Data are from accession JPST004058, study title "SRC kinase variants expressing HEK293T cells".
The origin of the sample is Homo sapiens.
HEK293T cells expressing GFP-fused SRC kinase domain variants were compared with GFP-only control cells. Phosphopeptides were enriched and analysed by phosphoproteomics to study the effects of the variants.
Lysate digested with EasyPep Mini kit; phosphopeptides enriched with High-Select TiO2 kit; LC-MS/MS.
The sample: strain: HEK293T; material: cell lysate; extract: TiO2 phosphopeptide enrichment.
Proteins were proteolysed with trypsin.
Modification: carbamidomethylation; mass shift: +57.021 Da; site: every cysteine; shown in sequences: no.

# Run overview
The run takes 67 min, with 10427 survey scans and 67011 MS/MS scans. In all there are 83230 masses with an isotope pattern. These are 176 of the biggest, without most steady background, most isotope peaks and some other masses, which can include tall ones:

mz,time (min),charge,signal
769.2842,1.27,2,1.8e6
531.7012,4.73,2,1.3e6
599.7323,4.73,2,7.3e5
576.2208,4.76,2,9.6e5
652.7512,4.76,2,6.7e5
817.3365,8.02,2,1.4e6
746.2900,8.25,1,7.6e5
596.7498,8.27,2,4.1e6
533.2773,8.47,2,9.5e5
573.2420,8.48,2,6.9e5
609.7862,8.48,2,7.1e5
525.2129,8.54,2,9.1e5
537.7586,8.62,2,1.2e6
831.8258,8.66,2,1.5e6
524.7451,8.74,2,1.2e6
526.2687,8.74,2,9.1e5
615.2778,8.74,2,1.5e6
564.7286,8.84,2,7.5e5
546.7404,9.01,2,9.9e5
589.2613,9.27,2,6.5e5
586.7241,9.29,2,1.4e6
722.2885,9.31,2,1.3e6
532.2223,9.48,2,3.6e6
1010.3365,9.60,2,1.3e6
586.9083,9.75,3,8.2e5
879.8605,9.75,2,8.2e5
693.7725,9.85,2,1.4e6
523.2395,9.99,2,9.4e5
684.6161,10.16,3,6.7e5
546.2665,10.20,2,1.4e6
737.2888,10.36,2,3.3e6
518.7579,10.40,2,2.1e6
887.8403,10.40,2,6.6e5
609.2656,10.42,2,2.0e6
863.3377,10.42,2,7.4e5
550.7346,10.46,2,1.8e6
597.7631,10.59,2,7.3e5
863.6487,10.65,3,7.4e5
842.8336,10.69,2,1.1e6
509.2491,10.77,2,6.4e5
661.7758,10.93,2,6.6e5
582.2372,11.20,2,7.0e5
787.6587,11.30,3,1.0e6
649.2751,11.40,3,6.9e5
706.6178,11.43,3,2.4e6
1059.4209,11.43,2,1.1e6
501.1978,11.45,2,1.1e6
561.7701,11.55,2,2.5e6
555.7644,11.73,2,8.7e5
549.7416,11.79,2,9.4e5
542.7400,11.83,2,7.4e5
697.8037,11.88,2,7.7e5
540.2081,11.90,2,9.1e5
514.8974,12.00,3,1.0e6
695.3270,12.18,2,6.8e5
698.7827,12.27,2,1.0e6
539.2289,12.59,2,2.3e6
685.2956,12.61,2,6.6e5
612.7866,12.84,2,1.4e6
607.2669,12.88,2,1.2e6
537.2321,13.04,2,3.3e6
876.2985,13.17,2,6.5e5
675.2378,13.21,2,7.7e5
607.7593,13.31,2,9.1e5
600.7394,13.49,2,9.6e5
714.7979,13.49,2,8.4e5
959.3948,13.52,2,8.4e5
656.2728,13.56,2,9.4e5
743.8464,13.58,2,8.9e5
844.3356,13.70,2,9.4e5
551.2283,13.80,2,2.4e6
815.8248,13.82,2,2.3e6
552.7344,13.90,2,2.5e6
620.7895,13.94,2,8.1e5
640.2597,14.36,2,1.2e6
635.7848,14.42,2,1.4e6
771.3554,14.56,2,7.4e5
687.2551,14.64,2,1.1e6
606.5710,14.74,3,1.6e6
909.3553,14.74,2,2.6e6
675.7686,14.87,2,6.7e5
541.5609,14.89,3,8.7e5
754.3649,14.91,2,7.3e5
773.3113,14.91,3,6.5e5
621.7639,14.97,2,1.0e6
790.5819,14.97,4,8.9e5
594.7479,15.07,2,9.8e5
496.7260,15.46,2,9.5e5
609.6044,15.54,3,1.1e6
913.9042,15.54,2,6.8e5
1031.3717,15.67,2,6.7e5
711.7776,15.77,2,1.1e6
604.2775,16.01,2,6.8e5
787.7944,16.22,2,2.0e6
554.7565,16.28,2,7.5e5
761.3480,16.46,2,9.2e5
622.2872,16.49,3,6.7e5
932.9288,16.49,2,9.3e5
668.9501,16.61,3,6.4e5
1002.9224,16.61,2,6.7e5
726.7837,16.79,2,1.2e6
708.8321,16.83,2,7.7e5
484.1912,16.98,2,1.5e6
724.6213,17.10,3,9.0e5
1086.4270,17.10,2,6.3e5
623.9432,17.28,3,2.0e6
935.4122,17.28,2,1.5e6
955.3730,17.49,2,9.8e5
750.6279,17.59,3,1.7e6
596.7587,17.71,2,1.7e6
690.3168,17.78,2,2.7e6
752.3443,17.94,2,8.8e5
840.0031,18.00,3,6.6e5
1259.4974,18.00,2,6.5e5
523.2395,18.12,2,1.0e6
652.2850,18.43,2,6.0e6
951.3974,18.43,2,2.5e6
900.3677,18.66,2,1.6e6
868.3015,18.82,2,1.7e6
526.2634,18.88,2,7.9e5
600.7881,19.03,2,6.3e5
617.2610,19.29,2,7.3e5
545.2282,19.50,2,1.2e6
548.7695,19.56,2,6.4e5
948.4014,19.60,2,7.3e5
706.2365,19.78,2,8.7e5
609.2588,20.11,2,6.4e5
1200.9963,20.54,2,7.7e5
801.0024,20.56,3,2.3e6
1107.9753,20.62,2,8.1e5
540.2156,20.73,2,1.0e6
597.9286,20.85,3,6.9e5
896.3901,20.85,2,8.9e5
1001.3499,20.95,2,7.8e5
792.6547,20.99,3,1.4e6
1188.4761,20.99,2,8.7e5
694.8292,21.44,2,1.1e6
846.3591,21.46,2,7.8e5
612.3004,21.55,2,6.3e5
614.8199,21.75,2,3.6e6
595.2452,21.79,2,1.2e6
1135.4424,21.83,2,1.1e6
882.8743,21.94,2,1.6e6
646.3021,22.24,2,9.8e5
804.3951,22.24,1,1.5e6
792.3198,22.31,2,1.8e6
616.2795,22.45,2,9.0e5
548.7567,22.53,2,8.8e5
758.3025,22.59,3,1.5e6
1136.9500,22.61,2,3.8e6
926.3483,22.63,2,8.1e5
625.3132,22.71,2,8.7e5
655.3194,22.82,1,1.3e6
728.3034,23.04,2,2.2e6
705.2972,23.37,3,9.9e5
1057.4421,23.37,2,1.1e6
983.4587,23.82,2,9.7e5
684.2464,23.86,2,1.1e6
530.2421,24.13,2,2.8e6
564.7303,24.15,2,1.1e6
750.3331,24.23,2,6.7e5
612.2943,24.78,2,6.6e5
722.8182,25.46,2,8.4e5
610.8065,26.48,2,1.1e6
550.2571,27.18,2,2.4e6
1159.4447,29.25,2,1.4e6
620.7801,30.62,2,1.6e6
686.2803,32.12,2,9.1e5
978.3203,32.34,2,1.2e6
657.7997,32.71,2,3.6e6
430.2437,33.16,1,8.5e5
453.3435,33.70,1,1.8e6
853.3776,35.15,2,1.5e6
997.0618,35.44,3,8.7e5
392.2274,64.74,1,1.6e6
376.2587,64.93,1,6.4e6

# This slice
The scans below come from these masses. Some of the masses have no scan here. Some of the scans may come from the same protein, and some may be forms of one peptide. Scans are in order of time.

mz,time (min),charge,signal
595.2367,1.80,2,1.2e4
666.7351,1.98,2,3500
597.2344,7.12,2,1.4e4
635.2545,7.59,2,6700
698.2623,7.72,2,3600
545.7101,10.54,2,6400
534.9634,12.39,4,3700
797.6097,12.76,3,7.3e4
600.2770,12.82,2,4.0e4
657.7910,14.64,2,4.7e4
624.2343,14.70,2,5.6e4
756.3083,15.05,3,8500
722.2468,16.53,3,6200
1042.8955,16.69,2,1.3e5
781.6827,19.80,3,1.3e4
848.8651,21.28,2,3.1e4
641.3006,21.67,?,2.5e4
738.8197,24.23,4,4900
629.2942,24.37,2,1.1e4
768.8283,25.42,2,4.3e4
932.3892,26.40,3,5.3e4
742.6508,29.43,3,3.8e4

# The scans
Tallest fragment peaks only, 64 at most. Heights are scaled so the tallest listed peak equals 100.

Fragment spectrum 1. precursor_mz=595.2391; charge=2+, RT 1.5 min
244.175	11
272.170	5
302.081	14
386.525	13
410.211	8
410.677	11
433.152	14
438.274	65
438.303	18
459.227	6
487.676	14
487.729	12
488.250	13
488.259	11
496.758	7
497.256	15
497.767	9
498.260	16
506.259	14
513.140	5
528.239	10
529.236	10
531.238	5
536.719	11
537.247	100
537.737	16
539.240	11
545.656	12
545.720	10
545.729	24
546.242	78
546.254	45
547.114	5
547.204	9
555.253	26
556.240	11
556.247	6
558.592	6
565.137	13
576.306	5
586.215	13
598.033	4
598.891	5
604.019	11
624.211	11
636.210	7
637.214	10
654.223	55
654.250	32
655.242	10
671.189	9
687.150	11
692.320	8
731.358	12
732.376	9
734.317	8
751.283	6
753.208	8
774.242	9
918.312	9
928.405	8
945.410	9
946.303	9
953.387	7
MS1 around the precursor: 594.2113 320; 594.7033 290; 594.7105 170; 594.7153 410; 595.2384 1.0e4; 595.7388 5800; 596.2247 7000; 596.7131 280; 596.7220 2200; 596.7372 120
Matches:
#1 S[Phospho]RSSSS[Phospho]PPPK (unlikely, 35%)
#2 SRS[Phospho]SSS[Phospho]PPPK (unlikely, 15%)
#3 SRSS[Phospho]SS[Phospho]PPPK (unlikely, 10%)
#4 SRSSS[Phospho]S[Phospho]PPPK (unlikely, 10%)
#5 anything else (unlikely, 30%)
Source protein: Serine/arginine repetitive matrix protein 2 (SRRM2, Q9UQ35), if the peptide is right
Fragment matches, assuming the first: 438.274 y_4; 946.303 b_8; 654.223 b_6-H3PO4; 751.283 b_7-H3PO4; 918.312 a_8; 546.242 parent-H3PO4²⁺

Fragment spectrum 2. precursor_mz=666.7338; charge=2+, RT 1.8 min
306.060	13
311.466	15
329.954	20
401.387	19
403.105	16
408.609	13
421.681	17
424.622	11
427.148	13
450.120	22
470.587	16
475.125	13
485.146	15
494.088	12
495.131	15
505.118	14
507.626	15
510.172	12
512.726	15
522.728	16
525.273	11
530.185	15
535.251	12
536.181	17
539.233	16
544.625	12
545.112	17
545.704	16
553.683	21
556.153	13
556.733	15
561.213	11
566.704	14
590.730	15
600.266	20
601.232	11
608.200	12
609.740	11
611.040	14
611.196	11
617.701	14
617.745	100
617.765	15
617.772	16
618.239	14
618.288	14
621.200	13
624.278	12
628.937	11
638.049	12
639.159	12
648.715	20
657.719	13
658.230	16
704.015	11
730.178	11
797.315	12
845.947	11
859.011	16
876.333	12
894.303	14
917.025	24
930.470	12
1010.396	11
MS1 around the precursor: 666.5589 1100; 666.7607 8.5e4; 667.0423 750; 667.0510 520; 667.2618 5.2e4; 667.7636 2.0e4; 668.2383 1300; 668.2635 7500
Matches:
#1 SHS[Phospho]GSSSPS[Phospho]PSR (unlikely, 15%)
#2 S[Phospho]HSGSSSPS[Phospho]PSR (unlikely, 10%)
#3 SHSGSSS[Phospho]PS[Phospho]PSR (unlikely, 10%)
#4 SHS[Phospho]GSSSPSPS[Phospho]R (unlikely, 10%)
#5 anything else (possible, 55%)
Source protein: Serine/arginine repetitive matrix protein 2 (SRRM2, Q9UQ35), if the peptide is right
Fragment matches, assuming the first: 797.315 y_7; 525.273 y_5-H3PO4; 1010.396 y_10-H3PO4; 617.745 parent-H3PO4²⁺; 657.719 parent-H2O²⁺; 658.230 parent-NH3²⁺

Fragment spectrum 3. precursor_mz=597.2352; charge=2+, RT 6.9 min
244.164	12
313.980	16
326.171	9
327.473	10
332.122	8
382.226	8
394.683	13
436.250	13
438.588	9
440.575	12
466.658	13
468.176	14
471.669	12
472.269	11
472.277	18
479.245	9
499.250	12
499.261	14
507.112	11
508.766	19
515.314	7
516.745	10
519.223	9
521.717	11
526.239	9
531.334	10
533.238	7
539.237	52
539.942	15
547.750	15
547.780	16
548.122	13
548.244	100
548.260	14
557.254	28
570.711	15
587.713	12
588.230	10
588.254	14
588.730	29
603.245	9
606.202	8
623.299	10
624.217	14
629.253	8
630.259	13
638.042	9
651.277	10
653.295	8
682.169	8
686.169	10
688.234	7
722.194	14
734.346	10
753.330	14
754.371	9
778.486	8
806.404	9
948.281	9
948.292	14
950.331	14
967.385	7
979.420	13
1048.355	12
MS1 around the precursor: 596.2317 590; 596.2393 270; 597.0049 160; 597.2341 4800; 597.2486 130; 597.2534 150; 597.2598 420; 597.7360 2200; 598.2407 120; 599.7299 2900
Matches:
#1 SRS[Phospho]GSS[Phospho]PEVK (unlikely, 30%)
#2 SRSGS[Phospho]S[Phospho]PEVK (unlikely, 25%)
#3 S[Phospho]RSGSS[Phospho]PEVK (unlikely, 15%)
#4 SRS[Phospho]GS[Phospho]SPEVK (unlikely, 10%)
#5 anything else (unlikely, 20%)
Source protein: Serine/arginine repetitive matrix protein 2 (SRRM2, Q9UQ35), if the peptide is right
Fragment matches, assuming the first: 472.277 y_4; 950.331 y_8; 722.194 b_6; 948.281 b_8; 466.658 y_8-H2O²⁺; 624.217 b_6-H3PO4; 548.244 parent-H3PO4²⁺; 588.230 parent-H2O²⁺; 588.730 parent-NH3²⁺; 326.171 internal-PEV

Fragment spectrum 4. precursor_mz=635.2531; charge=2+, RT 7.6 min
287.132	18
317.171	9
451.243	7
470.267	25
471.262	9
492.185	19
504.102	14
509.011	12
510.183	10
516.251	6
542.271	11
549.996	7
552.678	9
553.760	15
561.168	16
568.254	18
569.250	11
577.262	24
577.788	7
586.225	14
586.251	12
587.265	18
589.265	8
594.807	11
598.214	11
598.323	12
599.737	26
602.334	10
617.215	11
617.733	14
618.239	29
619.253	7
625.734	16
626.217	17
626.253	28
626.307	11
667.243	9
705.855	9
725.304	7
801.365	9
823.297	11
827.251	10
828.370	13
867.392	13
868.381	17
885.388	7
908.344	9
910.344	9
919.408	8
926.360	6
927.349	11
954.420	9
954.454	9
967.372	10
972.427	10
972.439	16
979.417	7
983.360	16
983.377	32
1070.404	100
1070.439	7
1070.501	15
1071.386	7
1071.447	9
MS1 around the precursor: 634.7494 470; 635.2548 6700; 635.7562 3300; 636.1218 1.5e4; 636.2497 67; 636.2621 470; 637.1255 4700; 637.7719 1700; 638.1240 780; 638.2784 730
Matches:
#1 AQSGSDSS[Phospho]PEPK (likely, 80%)
#2 AQSGSDS[Phospho]SPEPK (unlikely, 15%)
Source protein: Serine/arginine repetitive matrix protein 2 (SRRM2, Q9UQ35)
Fragment matches, assuming the first: 470.267 y_4; 926.360 y_8; 983.377 y_9; 492.185 y_9²⁺; 1070.404 y_10; 599.737 y_11²⁺; 287.132 b_3; 619.253 y_5-H2O; 626.307 y_6-H3PO4; 828.370 y_8-H3PO4; 908.344 y_8-H2O; 885.388 y_9-H3PO4; 972.427 y_10-H3PO4; 626.253 parent-H2O²⁺

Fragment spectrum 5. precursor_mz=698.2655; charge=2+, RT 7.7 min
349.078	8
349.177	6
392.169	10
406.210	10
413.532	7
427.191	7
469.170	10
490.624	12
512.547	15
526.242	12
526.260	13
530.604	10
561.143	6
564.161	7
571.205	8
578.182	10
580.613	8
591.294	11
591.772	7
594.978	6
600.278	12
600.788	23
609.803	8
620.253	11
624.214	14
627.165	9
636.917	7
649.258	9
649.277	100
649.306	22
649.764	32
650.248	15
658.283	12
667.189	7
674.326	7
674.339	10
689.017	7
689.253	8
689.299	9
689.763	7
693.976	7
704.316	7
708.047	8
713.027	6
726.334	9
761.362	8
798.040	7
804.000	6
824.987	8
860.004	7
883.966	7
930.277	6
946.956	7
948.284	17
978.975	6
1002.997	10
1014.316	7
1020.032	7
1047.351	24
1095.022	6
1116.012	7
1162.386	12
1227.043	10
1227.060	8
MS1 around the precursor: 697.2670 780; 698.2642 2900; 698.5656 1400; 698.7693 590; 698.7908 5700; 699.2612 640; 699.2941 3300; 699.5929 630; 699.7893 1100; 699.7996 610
Matches:
#1 SRS[Phospho]GSS[Phospho]PEVDSK (unlikely, 20%)
#2 SRSGS[Phospho]S[Phospho]PEVDSK (unlikely, 20%)
#3 S[Phospho]RSGSS[Phospho]PEVDSK (unlikely, 15%)
#4 SRS[Phospho]GS[Phospho]SPEVDSK (unlikely, 15%)
#5 anything else (unlikely, 30%)
Source protein: Serine/arginine repetitive matrix protein 2 (SRRM2, Q9UQ35), if the peptide is right
Fragment matches, assuming the first: 349.177 y_3; 674.339 y_6; 948.284 b_8; 1047.351 b_9; 1162.386 b_10; 624.214 b_6-H3PO4; 930.277 b_8-H2O; 649.277 parent-H3PO4²⁺; 689.253 parent-H2O²⁺; 689.763 parent-NH3²⁺

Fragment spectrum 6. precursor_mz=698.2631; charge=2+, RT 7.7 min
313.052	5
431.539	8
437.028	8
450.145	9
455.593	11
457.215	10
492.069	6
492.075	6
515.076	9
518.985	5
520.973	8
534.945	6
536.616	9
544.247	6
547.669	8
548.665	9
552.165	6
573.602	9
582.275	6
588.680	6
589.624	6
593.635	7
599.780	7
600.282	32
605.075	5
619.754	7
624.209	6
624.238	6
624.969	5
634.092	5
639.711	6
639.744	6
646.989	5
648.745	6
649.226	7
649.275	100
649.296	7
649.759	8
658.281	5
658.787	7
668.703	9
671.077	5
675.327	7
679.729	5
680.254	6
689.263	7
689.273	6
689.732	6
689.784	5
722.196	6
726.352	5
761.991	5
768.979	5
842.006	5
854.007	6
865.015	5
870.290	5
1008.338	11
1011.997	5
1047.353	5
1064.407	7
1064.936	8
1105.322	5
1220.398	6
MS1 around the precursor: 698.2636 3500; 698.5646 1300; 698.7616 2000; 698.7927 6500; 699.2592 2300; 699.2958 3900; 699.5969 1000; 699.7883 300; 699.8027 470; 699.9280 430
Matches:
#1 S[Phospho]RSGSS[Phospho]PEVDSK (unlikely, 30%)
#2 SRSGS[Phospho]S[Phospho]PEVDSK (unlikely, 25%)
#3 SRS[Phospho]GSS[Phospho]PEVDSK (unlikely, 20%)
#4 anything else (unlikely, 25%)
Source protein: Serine/arginine repetitive matrix protein 2 (SRRM2, Q9UQ35), if the peptide is right
Fragment matches, assuming the first: 722.196 b_6; 1047.353 b_9; 450.145 b_4-H2O; 457.215 b_5-H3PO4; 624.209 b_6-H3PO4; 1064.407 b_10-H3PO4; 649.275 parent-H3PO4²⁺; 689.263 parent-H2O²⁺

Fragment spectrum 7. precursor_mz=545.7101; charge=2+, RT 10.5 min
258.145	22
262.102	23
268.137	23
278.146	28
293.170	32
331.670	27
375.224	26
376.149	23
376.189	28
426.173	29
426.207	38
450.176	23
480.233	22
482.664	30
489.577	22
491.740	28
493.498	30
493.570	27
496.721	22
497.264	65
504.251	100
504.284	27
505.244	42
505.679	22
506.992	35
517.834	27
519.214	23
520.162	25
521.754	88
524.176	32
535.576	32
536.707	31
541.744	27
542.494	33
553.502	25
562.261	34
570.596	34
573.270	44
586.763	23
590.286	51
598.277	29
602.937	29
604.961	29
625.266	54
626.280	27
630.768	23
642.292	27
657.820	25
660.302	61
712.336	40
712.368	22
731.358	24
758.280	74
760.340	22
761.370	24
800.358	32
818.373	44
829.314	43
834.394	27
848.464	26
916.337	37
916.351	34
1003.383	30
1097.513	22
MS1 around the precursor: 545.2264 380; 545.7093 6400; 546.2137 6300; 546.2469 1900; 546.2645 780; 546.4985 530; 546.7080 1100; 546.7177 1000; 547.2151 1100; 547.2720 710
Matches:
#1 SSSASS[Phospho]PEMK (probable, 95%)
Source protein: Serine/arginine repetitive matrix protein 2 (SRRM2, Q9UQ35)
Fragment matches: 504.251 y_4; 758.280 y_6; 829.314 y_7; 916.351 y_8; 1003.383 y_9; 262.102 b_3; 573.270 y_5-H3PO4; 660.302 y_6-H3PO4; 818.373 y_8-H3PO4; 496.721 parent-H3PO4²⁺; 536.707 parent-H2O²⁺

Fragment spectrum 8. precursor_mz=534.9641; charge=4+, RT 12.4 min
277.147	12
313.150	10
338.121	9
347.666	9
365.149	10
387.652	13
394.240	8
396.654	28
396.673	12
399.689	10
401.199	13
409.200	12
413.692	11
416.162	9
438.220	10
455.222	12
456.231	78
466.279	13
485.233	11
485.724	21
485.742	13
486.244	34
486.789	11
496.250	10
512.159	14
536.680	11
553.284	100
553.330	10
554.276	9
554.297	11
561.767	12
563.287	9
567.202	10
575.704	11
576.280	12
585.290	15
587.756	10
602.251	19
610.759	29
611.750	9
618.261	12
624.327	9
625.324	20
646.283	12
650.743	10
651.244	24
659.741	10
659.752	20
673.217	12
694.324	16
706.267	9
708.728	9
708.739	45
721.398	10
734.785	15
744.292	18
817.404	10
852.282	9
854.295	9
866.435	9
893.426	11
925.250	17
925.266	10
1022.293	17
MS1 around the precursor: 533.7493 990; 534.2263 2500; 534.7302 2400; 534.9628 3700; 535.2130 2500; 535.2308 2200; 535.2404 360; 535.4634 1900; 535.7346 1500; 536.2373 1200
Matches:
#1 HAS[Phospho]SS[Phospho]PES[Phospho]PKPAPAPGSHR (possible, 40%)
#2 HASS[Phospho]S[Phospho]PES[Phospho]PKPAPAPGSHR (unlikely, 35%)
#3 HAS[Phospho]S[Phospho]S[Phospho]PESPKPAPAPGSHR (unlikely, 5%)
#4 HAS[Phospho]S[Phospho]SPES[Phospho]PKPAPAPGSHR (unlikely, 5%)
#5 anything else (unlikely, 15%)
Source protein: Serine/arginine repetitive matrix protein 2 (SRRM2, Q9UQ35)
Fragment matches, assuming the first: 456.231 y_4; 553.284 y_5; 277.147 y_5²⁺; 624.327 y_6; 673.217 b_11²⁺; 708.739 b_12²⁺; 438.220 y_4-H2O; 925.250 b_8-H3PO4; 1022.293 b_9-H3PO4; 575.704 b_10-H3PO4²⁺; 659.752 b_12-H3PO4²⁺; 313.150 internal-APGS

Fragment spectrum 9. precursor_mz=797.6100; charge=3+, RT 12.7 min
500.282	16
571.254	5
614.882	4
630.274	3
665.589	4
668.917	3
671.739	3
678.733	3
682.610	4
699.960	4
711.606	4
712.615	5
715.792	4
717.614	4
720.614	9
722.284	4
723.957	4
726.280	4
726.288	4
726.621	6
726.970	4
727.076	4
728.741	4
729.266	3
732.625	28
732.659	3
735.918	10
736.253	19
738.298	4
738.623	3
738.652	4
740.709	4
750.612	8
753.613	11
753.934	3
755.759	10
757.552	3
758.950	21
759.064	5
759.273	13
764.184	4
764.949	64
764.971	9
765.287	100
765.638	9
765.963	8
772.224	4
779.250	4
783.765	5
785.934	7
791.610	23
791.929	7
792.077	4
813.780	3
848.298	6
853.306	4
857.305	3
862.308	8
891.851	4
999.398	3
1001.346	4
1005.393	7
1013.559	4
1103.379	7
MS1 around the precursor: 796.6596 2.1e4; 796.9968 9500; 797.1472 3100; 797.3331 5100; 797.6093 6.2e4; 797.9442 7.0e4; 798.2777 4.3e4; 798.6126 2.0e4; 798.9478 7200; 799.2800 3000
Matches:
#1 GQSQTS[Phospho]PDHRS[Phospho]DTS[Phospho]S[Phospho]PEVR (unlikely, 20%)
#2 GQS[Phospho]QTSPDHRS[Phospho]DTS[Phospho]S[Phospho]PEVR (unlikely, 10%)
#3 GQSQTS[Phospho]PDHRS[Phospho]DT[Phospho]SS[Phospho]PEVR (unlikely, 5%)
#4 GQSQT[Phospho]SPDHRS[Phospho]DTS[Phospho]S[Phospho]PEVR (unlikely, 5%)
#5 anything else (possible, 60%)
Source protein: Serine/arginine repetitive matrix protein 2 (SRRM2, Q9UQ35), if the peptide is right
Fragment matches, assuming the first: 500.282 y_4; 755.759 y_11²⁺; 1103.379 y_17²⁺; 735.918 y_17³⁺; 728.741 b_12²⁺; 571.254 b_6-H3PO4; 1001.346 b_9-NH3; 813.780 b_14-H3PO4²⁺; 764.949 parent-H3PO4³⁺; 791.610 parent-H2O³⁺; 791.929 parent-NH3³⁺; 736.253 y_17³⁺ iso1; 765.287 parent-H3PO4³⁺ iso1

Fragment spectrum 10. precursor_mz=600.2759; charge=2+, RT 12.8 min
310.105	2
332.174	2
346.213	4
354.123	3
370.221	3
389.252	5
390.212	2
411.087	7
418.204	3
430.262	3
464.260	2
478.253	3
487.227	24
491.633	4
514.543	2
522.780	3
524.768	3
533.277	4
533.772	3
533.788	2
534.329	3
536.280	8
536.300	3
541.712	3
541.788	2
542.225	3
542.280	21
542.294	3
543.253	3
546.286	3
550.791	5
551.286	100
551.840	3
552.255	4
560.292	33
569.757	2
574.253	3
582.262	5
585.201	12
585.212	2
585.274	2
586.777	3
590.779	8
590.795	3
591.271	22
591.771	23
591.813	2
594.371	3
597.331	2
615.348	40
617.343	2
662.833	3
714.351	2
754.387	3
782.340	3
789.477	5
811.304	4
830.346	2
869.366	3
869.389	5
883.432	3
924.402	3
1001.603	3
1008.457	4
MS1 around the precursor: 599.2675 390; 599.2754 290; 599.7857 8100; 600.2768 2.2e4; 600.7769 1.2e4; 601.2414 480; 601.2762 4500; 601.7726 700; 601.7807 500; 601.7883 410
Matches:
#1 SSRSS[Phospho]PELTR (confident, 99%)
Source protein: Serine/arginine repetitive matrix protein 2 (SRRM2, Q9UQ35)
Fragment matches: 389.252 y_3; 615.348 y_5; 782.340 y_6; 869.366 y_7; 418.204 b_4; 585.201 b_5; 811.304 b_7; 597.331 y_5-H2O; 1008.457 y_8-NH3; 464.260 y_8-H3PO4²⁺; 487.227 b_5-H3PO4; 390.212 a_4; 551.286 parent-H3PO4²⁺; 591.271 parent-H2O²⁺; 591.771 parent-NH3²⁺

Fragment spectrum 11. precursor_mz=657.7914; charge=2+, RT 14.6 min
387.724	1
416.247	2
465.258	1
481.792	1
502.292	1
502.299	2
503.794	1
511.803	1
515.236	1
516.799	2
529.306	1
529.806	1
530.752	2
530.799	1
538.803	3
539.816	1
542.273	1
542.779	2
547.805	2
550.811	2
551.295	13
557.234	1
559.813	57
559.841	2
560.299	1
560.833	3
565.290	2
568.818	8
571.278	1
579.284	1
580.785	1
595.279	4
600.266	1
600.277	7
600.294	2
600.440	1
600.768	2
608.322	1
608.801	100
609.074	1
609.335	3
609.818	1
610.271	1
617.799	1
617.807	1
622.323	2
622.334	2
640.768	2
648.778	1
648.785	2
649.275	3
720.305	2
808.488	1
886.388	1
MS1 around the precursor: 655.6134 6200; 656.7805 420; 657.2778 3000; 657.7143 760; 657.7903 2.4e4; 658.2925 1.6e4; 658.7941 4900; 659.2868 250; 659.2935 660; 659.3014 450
Matches:
#1 DGLPRT[Phospho]PS[Phospho]RR (probable, 90%)
Source protein: Serine/arginine repetitive matrix protein 2 (SRRM2, Q9UQ35)
Fragment matches: 595.279 y_4; 600.277 y_9²⁺; 720.305 b_6; 551.295 y_9-H3PO4²⁺; 622.334 b_6-H3PO4; 886.388 b_8-H3PO4; 608.801 parent-H3PO4²⁺; 648.785 parent-H2O²⁺; 649.275 parent-NH3²⁺

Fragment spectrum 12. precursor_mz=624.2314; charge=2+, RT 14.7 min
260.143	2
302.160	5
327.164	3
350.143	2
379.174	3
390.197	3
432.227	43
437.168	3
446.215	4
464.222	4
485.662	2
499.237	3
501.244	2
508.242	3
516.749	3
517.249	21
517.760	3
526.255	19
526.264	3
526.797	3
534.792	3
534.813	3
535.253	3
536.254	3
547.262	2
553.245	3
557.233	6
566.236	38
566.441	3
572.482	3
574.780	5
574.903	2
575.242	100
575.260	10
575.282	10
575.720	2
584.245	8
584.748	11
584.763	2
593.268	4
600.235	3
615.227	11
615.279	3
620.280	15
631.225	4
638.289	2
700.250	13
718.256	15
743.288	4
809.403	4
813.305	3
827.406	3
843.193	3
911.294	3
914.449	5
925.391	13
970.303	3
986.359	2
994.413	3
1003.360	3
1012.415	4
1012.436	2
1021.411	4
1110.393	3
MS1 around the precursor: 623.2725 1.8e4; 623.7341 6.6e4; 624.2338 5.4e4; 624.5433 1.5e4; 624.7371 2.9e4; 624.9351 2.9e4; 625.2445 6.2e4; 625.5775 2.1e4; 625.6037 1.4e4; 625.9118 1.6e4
Matches:
#1 HSLS[Phospho]GSS[Phospho]PGMK (likely, 70%)
#2 HS[Phospho]LSGSS[Phospho]PGMK (unlikely, 10%)
#3 HSLS[Phospho]GS[Phospho]SPGMK (unlikely, 10%)
Source protein: Serine/arginine repetitive matrix protein 2 (SRRM2, Q9UQ35)
Fragment matches, assuming the first: 432.227 y_4; 743.288 y_7; 1110.393 y_10; 970.303 b_9; 485.662 b_9²⁺; 260.143 y_2-H2O; 501.244 y_5-H3PO4; 925.391 y_9-H3PO4; 1012.415 y_10-H3PO4; 464.222 b_5-H3PO4; 631.225 b_6-H2O; 718.256 b_7-H3PO4; 1003.360 b_10-H3PO4; 575.242 parent-H3PO4²⁺; 615.227 parent-H2O²⁺

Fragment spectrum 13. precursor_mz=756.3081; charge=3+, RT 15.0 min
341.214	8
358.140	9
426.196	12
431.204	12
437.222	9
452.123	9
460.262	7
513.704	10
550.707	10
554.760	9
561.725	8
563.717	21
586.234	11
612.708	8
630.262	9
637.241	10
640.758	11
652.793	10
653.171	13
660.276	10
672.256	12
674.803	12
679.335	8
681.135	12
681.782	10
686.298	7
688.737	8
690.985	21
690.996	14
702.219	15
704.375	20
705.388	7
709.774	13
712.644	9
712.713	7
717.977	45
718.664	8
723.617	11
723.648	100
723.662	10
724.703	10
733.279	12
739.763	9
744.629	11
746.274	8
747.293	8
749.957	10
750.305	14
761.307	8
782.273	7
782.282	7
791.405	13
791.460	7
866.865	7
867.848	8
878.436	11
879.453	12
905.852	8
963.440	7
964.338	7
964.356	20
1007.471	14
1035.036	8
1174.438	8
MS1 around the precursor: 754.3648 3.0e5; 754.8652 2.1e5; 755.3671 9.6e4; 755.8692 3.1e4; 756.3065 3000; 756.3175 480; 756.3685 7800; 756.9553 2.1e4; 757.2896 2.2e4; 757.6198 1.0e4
Matches:
#1 GRGPS[Phospho]PEGSSS[Phospho]TESSPEHPPK (unlikely, 35%)
#2 GRGPS[Phospho]PEGSS[Phospho]STESSPEHPPK (unlikely, 30%)
#3 GRGPS[Phospho]PEGSSST[Phospho]ESSPEHPPK (unlikely, 10%)
#4 GRGPS[Phospho]PEGS[Phospho]SSTESSPEHPPK (unlikely, 10%)
#5 anything else (unlikely, 15%)
Source protein: Serine/arginine repetitive matrix protein 2 (SRRM2, Q9UQ35)
Fragment matches, assuming the first: 341.214 y_3; 704.375 y_6; 791.405 y_7; 878.436 y_8; 1007.471 y_9; 554.760 y_10²⁺; 681.782 y_12²⁺; 866.865 y_16²⁺; 761.307 b_7; 782.273 b_15²⁺; 431.204 y_8-NH3²⁺; 437.222 b_5-H3PO4; 733.279 b_15-H3PO4²⁺; 723.648 parent-H3PO4³⁺; 750.305 parent-H2O³⁺

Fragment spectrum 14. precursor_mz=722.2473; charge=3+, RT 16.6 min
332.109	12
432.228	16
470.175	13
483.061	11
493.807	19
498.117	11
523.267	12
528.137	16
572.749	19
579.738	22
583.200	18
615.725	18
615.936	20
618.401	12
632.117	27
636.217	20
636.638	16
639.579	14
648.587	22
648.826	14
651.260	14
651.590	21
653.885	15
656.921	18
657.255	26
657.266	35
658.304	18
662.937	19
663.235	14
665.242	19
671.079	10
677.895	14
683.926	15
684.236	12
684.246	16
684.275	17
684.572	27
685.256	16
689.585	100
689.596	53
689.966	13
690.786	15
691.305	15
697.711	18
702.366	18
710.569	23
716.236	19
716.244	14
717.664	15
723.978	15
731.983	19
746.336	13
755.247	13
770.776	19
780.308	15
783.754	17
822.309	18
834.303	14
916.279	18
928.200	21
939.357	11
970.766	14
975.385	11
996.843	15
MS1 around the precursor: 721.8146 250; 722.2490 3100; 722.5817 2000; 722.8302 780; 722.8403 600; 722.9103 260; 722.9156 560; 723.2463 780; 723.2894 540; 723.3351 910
Matches: unidentified

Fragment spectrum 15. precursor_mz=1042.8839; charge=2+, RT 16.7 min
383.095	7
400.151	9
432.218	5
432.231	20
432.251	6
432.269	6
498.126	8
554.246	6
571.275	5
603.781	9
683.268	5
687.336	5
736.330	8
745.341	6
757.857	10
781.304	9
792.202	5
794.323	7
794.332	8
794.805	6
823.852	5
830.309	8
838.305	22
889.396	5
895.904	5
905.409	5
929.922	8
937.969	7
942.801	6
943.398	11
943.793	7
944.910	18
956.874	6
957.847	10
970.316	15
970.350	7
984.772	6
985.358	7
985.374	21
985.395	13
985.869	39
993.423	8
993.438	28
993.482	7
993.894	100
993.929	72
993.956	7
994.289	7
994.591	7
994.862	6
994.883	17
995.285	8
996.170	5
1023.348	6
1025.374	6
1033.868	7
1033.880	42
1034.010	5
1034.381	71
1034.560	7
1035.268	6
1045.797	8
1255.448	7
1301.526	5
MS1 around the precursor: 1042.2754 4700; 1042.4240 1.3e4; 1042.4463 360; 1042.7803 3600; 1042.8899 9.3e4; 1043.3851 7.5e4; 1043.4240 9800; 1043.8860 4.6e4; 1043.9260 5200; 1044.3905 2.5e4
Matches:
#1 DGSGT[Phospho]PSRHS[Phospho]LSGSS[Phospho]PGMK (unlikely, 25%)
#2 DGS[Phospho]GTPSRHS[Phospho]LSGSS[Phospho]PGMK (unlikely, 15%)
#3 DGSGT[Phospho]PSRHS[Phospho]LSGS[Phospho]SPGMK (unlikely, 10%)
#4 DGS[Phospho]GTPSRHS[Phospho]LSGS[Phospho]SPGMK (unlikely, 5%)
#5 anything else (possible, 45%)
Source protein: Serine/arginine repetitive matrix protein 2 (SRRM2, Q9UQ35), if the peptide is right
Fragment matches, assuming the first: 432.231 y_4; 830.309 y_8; 943.398 y_9; 794.323 y_14²⁺; 956.874 y_17²⁺; 985.374 y_18²⁺; 498.126 b_5; 838.305 b_8; 1255.448 b_11; 745.341 y_14-H3PO4²⁺; 400.151 b_5-H3PO4; 1301.526 b_13-H3PO4; 993.894 parent-H3PO4²⁺; 1033.880 parent-H2O²⁺; 1034.381 parent-NH3²⁺; 383.095 internal-GSGT[Phospho]; 985.869 y_18²⁺ iso1

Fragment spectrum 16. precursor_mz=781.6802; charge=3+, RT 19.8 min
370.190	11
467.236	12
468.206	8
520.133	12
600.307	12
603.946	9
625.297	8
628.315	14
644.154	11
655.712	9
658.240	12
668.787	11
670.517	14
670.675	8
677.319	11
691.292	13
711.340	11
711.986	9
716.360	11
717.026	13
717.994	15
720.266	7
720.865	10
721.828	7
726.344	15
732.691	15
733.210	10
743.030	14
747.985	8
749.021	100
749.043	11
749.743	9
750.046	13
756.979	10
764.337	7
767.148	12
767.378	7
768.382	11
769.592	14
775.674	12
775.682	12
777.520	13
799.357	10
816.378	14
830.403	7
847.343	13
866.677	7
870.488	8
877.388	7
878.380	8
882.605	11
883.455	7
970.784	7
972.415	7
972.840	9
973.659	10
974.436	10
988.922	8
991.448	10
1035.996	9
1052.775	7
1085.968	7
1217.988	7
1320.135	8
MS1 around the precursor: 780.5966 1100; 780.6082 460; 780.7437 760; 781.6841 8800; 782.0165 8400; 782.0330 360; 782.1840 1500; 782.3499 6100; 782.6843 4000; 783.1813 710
Matches:
#1 LPQSSSSESSPPS[Phospho]PQPTKVS[Phospho]R (unlikely, 30%)
#2 LPQSSSSESSPPS[Phospho]PQPT[Phospho]KVSR (unlikely, 15%)
#3 LPQSSSSESSPPSPQPT[Phospho]KVS[Phospho]R (unlikely, 10%)
#4 anything else (possible, 45%)
Source protein: Serine/arginine repetitive matrix protein 2 (SRRM2, Q9UQ35), if the peptide is right
Fragment matches, assuming the first: 767.378 y_6; 764.337 y_13²⁺; 600.307 b_6; 816.378 b_8; 628.315 y_11-H3PO4²⁺; 668.787 y_11-NH3²⁺; 799.357 b_8-NH3; 972.415 b_10-H2O; 749.021 parent-H3PO4³⁺; 775.674 parent-H2O³⁺

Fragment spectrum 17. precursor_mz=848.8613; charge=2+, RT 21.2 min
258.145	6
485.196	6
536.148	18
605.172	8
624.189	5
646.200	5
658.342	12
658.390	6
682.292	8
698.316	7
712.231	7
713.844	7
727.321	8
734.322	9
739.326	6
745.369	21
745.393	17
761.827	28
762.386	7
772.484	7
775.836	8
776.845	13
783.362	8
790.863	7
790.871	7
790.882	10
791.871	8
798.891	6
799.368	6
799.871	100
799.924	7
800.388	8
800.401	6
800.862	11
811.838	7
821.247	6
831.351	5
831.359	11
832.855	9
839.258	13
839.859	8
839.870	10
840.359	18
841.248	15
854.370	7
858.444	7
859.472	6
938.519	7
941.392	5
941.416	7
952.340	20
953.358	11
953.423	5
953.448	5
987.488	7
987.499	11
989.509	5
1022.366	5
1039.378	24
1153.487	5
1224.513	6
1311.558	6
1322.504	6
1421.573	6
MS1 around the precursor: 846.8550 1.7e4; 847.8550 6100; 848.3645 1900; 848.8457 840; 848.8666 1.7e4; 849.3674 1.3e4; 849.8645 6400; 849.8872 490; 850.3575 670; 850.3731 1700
Matches:
#1 SSGHS[Phospho]SSELSPDAVEK (likely, 75%)
#2 SS[Phospho]GHSSSELSPDAVEK (unlikely, 10%)
#3 SSGHSS[Phospho]SELSPDAVEK (unlikely, 10%)
Source protein: Serine/arginine repetitive matrix protein 2 (SRRM2, Q9UQ35)
Fragment matches, assuming the first: 658.342 y_6; 745.369 y_7; 858.444 y_8; 987.499 y_9; 761.827 y_14²⁺; 536.148 b_5; 839.258 b_8; 952.340 b_9; 1039.378 b_10; 1322.504 b_13; 1421.573 b_14; 258.145 y_2-H2O; 1311.558 y_12-NH3; 605.172 b_6-H2O; 821.247 b_8-H2O; 854.370 b_9-H3PO4; 941.392 b_10-H3PO4; 1153.487 b_12-H3PO4; 1224.513 b_13-H3PO4; 799.871 parent-H3PO4²⁺; 839.859 parent-H2O²⁺; 840.359 parent-NH3²⁺

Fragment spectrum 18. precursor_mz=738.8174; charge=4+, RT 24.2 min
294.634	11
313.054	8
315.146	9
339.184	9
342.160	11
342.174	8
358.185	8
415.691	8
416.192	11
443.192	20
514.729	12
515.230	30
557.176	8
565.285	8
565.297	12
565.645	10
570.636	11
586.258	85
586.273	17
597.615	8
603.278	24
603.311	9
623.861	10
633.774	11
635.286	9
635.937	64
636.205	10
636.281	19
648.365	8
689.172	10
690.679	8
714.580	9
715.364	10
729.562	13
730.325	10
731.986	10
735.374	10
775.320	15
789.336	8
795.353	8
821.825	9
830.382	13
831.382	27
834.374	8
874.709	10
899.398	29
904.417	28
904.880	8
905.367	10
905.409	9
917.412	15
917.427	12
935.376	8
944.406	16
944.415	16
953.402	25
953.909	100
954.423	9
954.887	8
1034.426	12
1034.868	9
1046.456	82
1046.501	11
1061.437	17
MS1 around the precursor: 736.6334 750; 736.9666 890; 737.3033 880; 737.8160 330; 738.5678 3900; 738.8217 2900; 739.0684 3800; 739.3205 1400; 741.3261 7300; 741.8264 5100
Matches:
#1 RGEGDAPFSEPGTTSTQRPS[Phospho]S[Phospho]PETATK at M+1 (unlikely, 35%)
#2 RGEGDAPFSEPGTTS[Phospho]TQRPSS[Phospho]PETATK at M+1 (unlikely, 30%)
#3 RGEGDAPFSEPGTTST[Phospho]QRPSS[Phospho]PETATK at M+1 (unlikely, 10%)
#4 anything else (unlikely, 25%)
Source protein: Serine/arginine repetitive matrix protein 2 (SRRM2, Q9UQ35), if the peptide is right
Fragment matches, assuming the first: 775.320 y_13²⁺; 904.880 y_16²⁺; 953.402 y_17²⁺; 635.937 y_17³⁺; 1061.437 y_19²⁺; 789.336 y_21³⁺; 515.230 b_5; 586.258 b_6; 342.160 b_7²⁺; 830.382 b_8; 415.691 b_8²⁺; 917.412 b_9; 1046.456 b_10; 715.364 y_7-H3PO4; 358.185 y_7-H3PO4²⁺; 904.417 y_17-H3PO4²⁺; 944.406 y_17-H2O²⁺; 899.398 b_9-H2O; 514.729 b_10-H2O²⁺; 416.192 b_8²⁺ iso1; 831.382 b_8 iso1; 953.909 y_17²⁺ iso1

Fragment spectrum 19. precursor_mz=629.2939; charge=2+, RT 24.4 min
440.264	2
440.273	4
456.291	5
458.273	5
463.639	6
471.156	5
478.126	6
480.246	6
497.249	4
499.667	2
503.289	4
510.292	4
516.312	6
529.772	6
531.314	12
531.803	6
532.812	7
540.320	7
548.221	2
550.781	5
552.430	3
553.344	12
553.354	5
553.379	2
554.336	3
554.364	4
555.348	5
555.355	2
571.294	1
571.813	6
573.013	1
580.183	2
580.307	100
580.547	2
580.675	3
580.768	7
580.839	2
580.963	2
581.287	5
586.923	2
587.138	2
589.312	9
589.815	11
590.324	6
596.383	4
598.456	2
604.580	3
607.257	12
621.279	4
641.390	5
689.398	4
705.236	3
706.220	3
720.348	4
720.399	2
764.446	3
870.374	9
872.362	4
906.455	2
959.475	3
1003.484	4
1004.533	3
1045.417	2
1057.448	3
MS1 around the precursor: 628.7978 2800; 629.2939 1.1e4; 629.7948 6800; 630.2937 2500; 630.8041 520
Matches:
#1 SLT[Phospho]RS[Phospho]PPAIR (likely, 80%)
#2 S[Phospho]LTRS[Phospho]PPAIR (unlikely, 10%)
Source protein: Serine/arginine repetitive matrix protein 2 (SRRM2, Q9UQ35)
Fragment matches, assuming the first: 456.291 y_4; 553.344 y_5; 720.348 y_6; 1057.448 y_8; 705.236 b_5; 959.475 y_8-H3PO4; 480.246 y_8-H3PO4²⁺; 440.264 b_4-H3PO4; 607.257 b_5-H3PO4; 580.307 parent-H3PO4²⁺

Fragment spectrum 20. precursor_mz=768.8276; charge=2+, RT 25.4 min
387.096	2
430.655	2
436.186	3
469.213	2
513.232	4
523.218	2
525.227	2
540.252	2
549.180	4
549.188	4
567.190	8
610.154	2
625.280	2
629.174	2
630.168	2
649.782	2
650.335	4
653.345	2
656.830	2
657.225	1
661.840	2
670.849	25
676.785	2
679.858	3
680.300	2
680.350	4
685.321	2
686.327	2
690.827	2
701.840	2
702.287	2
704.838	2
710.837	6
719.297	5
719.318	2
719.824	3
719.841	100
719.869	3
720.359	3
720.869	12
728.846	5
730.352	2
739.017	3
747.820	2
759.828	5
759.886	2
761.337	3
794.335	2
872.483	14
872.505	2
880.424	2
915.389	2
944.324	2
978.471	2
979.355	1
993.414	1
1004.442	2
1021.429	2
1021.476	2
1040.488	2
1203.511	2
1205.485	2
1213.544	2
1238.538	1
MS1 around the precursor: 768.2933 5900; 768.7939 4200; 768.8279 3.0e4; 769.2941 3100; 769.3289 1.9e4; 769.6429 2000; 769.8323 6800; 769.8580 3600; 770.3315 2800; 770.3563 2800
Matches:
#1 S[Phospho]RSSS[Phospho]PVTELASR (likely, 75%)
#2 S[Phospho]RSS[Phospho]SPVTELASR (unlikely, 5%)
#3 anything else (unlikely, 20%)
Source protein: Serine/arginine repetitive matrix protein 2 (SRRM2, Q9UQ35), if the peptide is right
Fragment matches, assuming the first: 872.483 y_8; 1213.544 y_11; 685.321 y_12²⁺; 1021.476 y_9-H2O; 567.190 b_5-H3PO4; 944.324 b_8-H2O; 993.414 b_9-H3PO4; 719.841 parent-H3PO4²⁺; 759.828 parent-H2O²⁺

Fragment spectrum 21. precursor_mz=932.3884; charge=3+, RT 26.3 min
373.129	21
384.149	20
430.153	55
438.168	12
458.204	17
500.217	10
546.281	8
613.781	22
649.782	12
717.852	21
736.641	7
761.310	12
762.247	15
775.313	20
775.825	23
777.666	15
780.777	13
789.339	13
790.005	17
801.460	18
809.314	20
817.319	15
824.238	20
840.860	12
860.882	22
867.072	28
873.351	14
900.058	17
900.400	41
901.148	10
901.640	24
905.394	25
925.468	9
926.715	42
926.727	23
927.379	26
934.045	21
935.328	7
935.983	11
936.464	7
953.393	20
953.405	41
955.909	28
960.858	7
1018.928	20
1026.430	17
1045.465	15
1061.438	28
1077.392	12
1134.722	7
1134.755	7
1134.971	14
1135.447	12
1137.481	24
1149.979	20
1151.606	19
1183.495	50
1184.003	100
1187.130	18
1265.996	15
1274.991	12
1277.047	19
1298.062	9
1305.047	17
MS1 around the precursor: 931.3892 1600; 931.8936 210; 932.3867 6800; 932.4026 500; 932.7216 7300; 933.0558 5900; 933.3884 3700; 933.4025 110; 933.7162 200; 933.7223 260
Matches:
#1 GEGDAPFSEPGTTSTQRPSS[Phospho]PETAT[Phospho]K (unlikely, 25%)
#2 GEGDAPFSEPGTTSTQRPSS[Phospho]PET[Phospho]ATK (unlikely, 25%)
#3 GEGDAPFSEPGTTSTQRPS[Phospho]S[Phospho]PETATK (unlikely, 20%)
#4 anything else (unlikely, 30%)
Source protein: Serine/arginine repetitive matrix protein 2 (SRRM2, Q9UQ35), if the peptide is right
Fragment matches, assuming the first: 500.217 y_4; 1077.392 y_9; 775.313 y_13²⁺; 953.405 y_17²⁺; 1061.438 y_19²⁺; 1134.971 y_20²⁺; 1183.495 y_21²⁺; 1305.047 y_24²⁺; 430.153 b_5; 761.310 b_8; 817.319 y_14-NH3²⁺; 1026.430 b_11-H2O; 926.715 parent-NH3³⁺; 1184.003 y_21²⁺ iso1

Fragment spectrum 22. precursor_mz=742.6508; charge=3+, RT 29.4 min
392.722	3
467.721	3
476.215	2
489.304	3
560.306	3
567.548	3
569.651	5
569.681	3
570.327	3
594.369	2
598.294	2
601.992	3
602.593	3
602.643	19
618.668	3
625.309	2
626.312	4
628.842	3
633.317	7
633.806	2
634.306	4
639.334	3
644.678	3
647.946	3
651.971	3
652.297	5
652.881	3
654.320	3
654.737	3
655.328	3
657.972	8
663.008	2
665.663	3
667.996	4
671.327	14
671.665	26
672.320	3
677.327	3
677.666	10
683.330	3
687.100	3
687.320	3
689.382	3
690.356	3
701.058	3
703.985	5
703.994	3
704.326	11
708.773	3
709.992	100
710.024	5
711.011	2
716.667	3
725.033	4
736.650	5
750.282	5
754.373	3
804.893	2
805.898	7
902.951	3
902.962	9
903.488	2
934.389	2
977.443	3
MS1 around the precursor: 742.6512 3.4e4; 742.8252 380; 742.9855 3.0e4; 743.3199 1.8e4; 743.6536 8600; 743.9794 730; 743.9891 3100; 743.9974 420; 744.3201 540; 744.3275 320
Matches:
#1 S[Phospho]SS[Phospho]PVTELASRS[Phospho]PIRQDR (possible, 40%)
#2 SS[Phospho]S[Phospho]PVTELASRS[Phospho]PIRQDR (unlikely, 20%)
#3 S[Phospho]S[Phospho]SPVTELASRS[Phospho]PIRQDR (unlikely, 10%)
#4 S[Phospho]SS[Phospho]PVTELAS[Phospho]RSPIRQDR (unlikely, 5%)
#5 anything else (unlikely, 25%)
Source protein: Serine/arginine repetitive matrix protein 2 (SRRM2, Q9UQ35), if the peptide is right
Fragment matches, assuming the first: 392.722 y_6²⁺; 476.215 y_7²⁺; 633.317 y_10²⁺; 754.373 y_12²⁺; 804.893 y_13²⁺; 902.962 y_15²⁺; 657.972 y_16³⁺; 750.282 b_7-H3PO4; 934.389 b_9-H3PO4; 977.443 b_17-H3PO4²⁺; 709.992 parent-H3PO4³⁺; 736.650 parent-H2O³⁺

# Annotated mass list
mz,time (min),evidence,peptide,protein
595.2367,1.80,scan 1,S[Phospho]RSSSS[Phospho]PPPK (only a guess),"SRRM2, if the peptide is right"
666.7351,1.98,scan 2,SHS[Phospho]GSSSPS[Phospho]PSR (only a guess),"SRRM2, if the peptide is right"
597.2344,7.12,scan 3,SRS[Phospho]GSS[Phospho]PEVK (only a guess),"SRRM2, if the peptide is right"
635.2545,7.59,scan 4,AQSGSDSS[Phospho]PEPK (site uncertain),SRRM2
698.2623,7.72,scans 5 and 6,S[Phospho]RSGSS[Phospho]PEVDSK (only a guess),"SRRM2, if the peptide is right"
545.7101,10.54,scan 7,SSSASS[Phospho]PEMK,SRRM2
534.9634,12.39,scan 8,HAS[Phospho]SS[Phospho]PES[Phospho]PKPAPAPGSHR (site uncertain),SRRM2
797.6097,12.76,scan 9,GQSQTS[Phospho]PDHRS[Phospho]DTS[Phospho]S[Phospho]PEVR (only a guess),"SRRM2, if the peptide is right"
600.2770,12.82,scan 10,SSRSS[Phospho]PELTR,SRRM2
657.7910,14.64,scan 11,DGLPRT[Phospho]PS[Phospho]RR,SRRM2
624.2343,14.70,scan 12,HSLS[Phospho]GSS[Phospho]PGMK (site uncertain),SRRM2
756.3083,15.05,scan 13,GRGPS[Phospho]PEGSSS[Phospho]TESSPEHPPK (site uncertain),SRRM2
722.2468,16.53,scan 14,unassigned,-
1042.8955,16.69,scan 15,DGSGT[Phospho]PSRHS[Phospho]LSGSS[Phospho]PGMK (only a guess),"SRRM2, if the peptide is right"
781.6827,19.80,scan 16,LPQSSSSESSPPS[Phospho]PQPTKVS[Phospho]R (only a guess),"SRRM2, if the peptide is right"
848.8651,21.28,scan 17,SSGHS[Phospho]SSELSPDAVEK (site uncertain),SRRM2
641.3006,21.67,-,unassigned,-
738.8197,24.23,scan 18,RGEGDAPFSEPGTTSTQRPS[Phospho]S[Phospho]PETATK at M+1 (only a guess),"SRRM2, if the peptide is right"
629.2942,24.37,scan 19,SLT[Phospho]RS[Phospho]PPAIR (site uncertain),SRRM2
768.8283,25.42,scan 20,S[Phospho]RSSS[Phospho]PVTELASR (uncertain),"SRRM2, if the peptide is right"
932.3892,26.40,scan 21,GEGDAPFSEPGTTSTQRPSS[Phospho]PETAT[Phospho]K (only a guess),"SRRM2, if the peptide is right"
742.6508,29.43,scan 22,S[Phospho]SS[Phospho]PVTELASRS[Phospho]PIRQDR (only a guess),"SRRM2, if the peptide is right"

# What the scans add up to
- Scans 4, 7, 8, 10, 11, 12, 13, 17 and 19: 9 peptides of Serine/arginine repetitive matrix protein 2 (SRRM2, Q9UQ35). These scans cover residues 433-451, 1378-1393, 1419-1438, 1457-1467, 1614-1625, 1644-1664, 1690-1699 and 2067-2076 of its 2752 residues. Scans 1, 2, 3, 5, 6, 9, 15, 16, 18, 20, 21 and 22 may belong here too.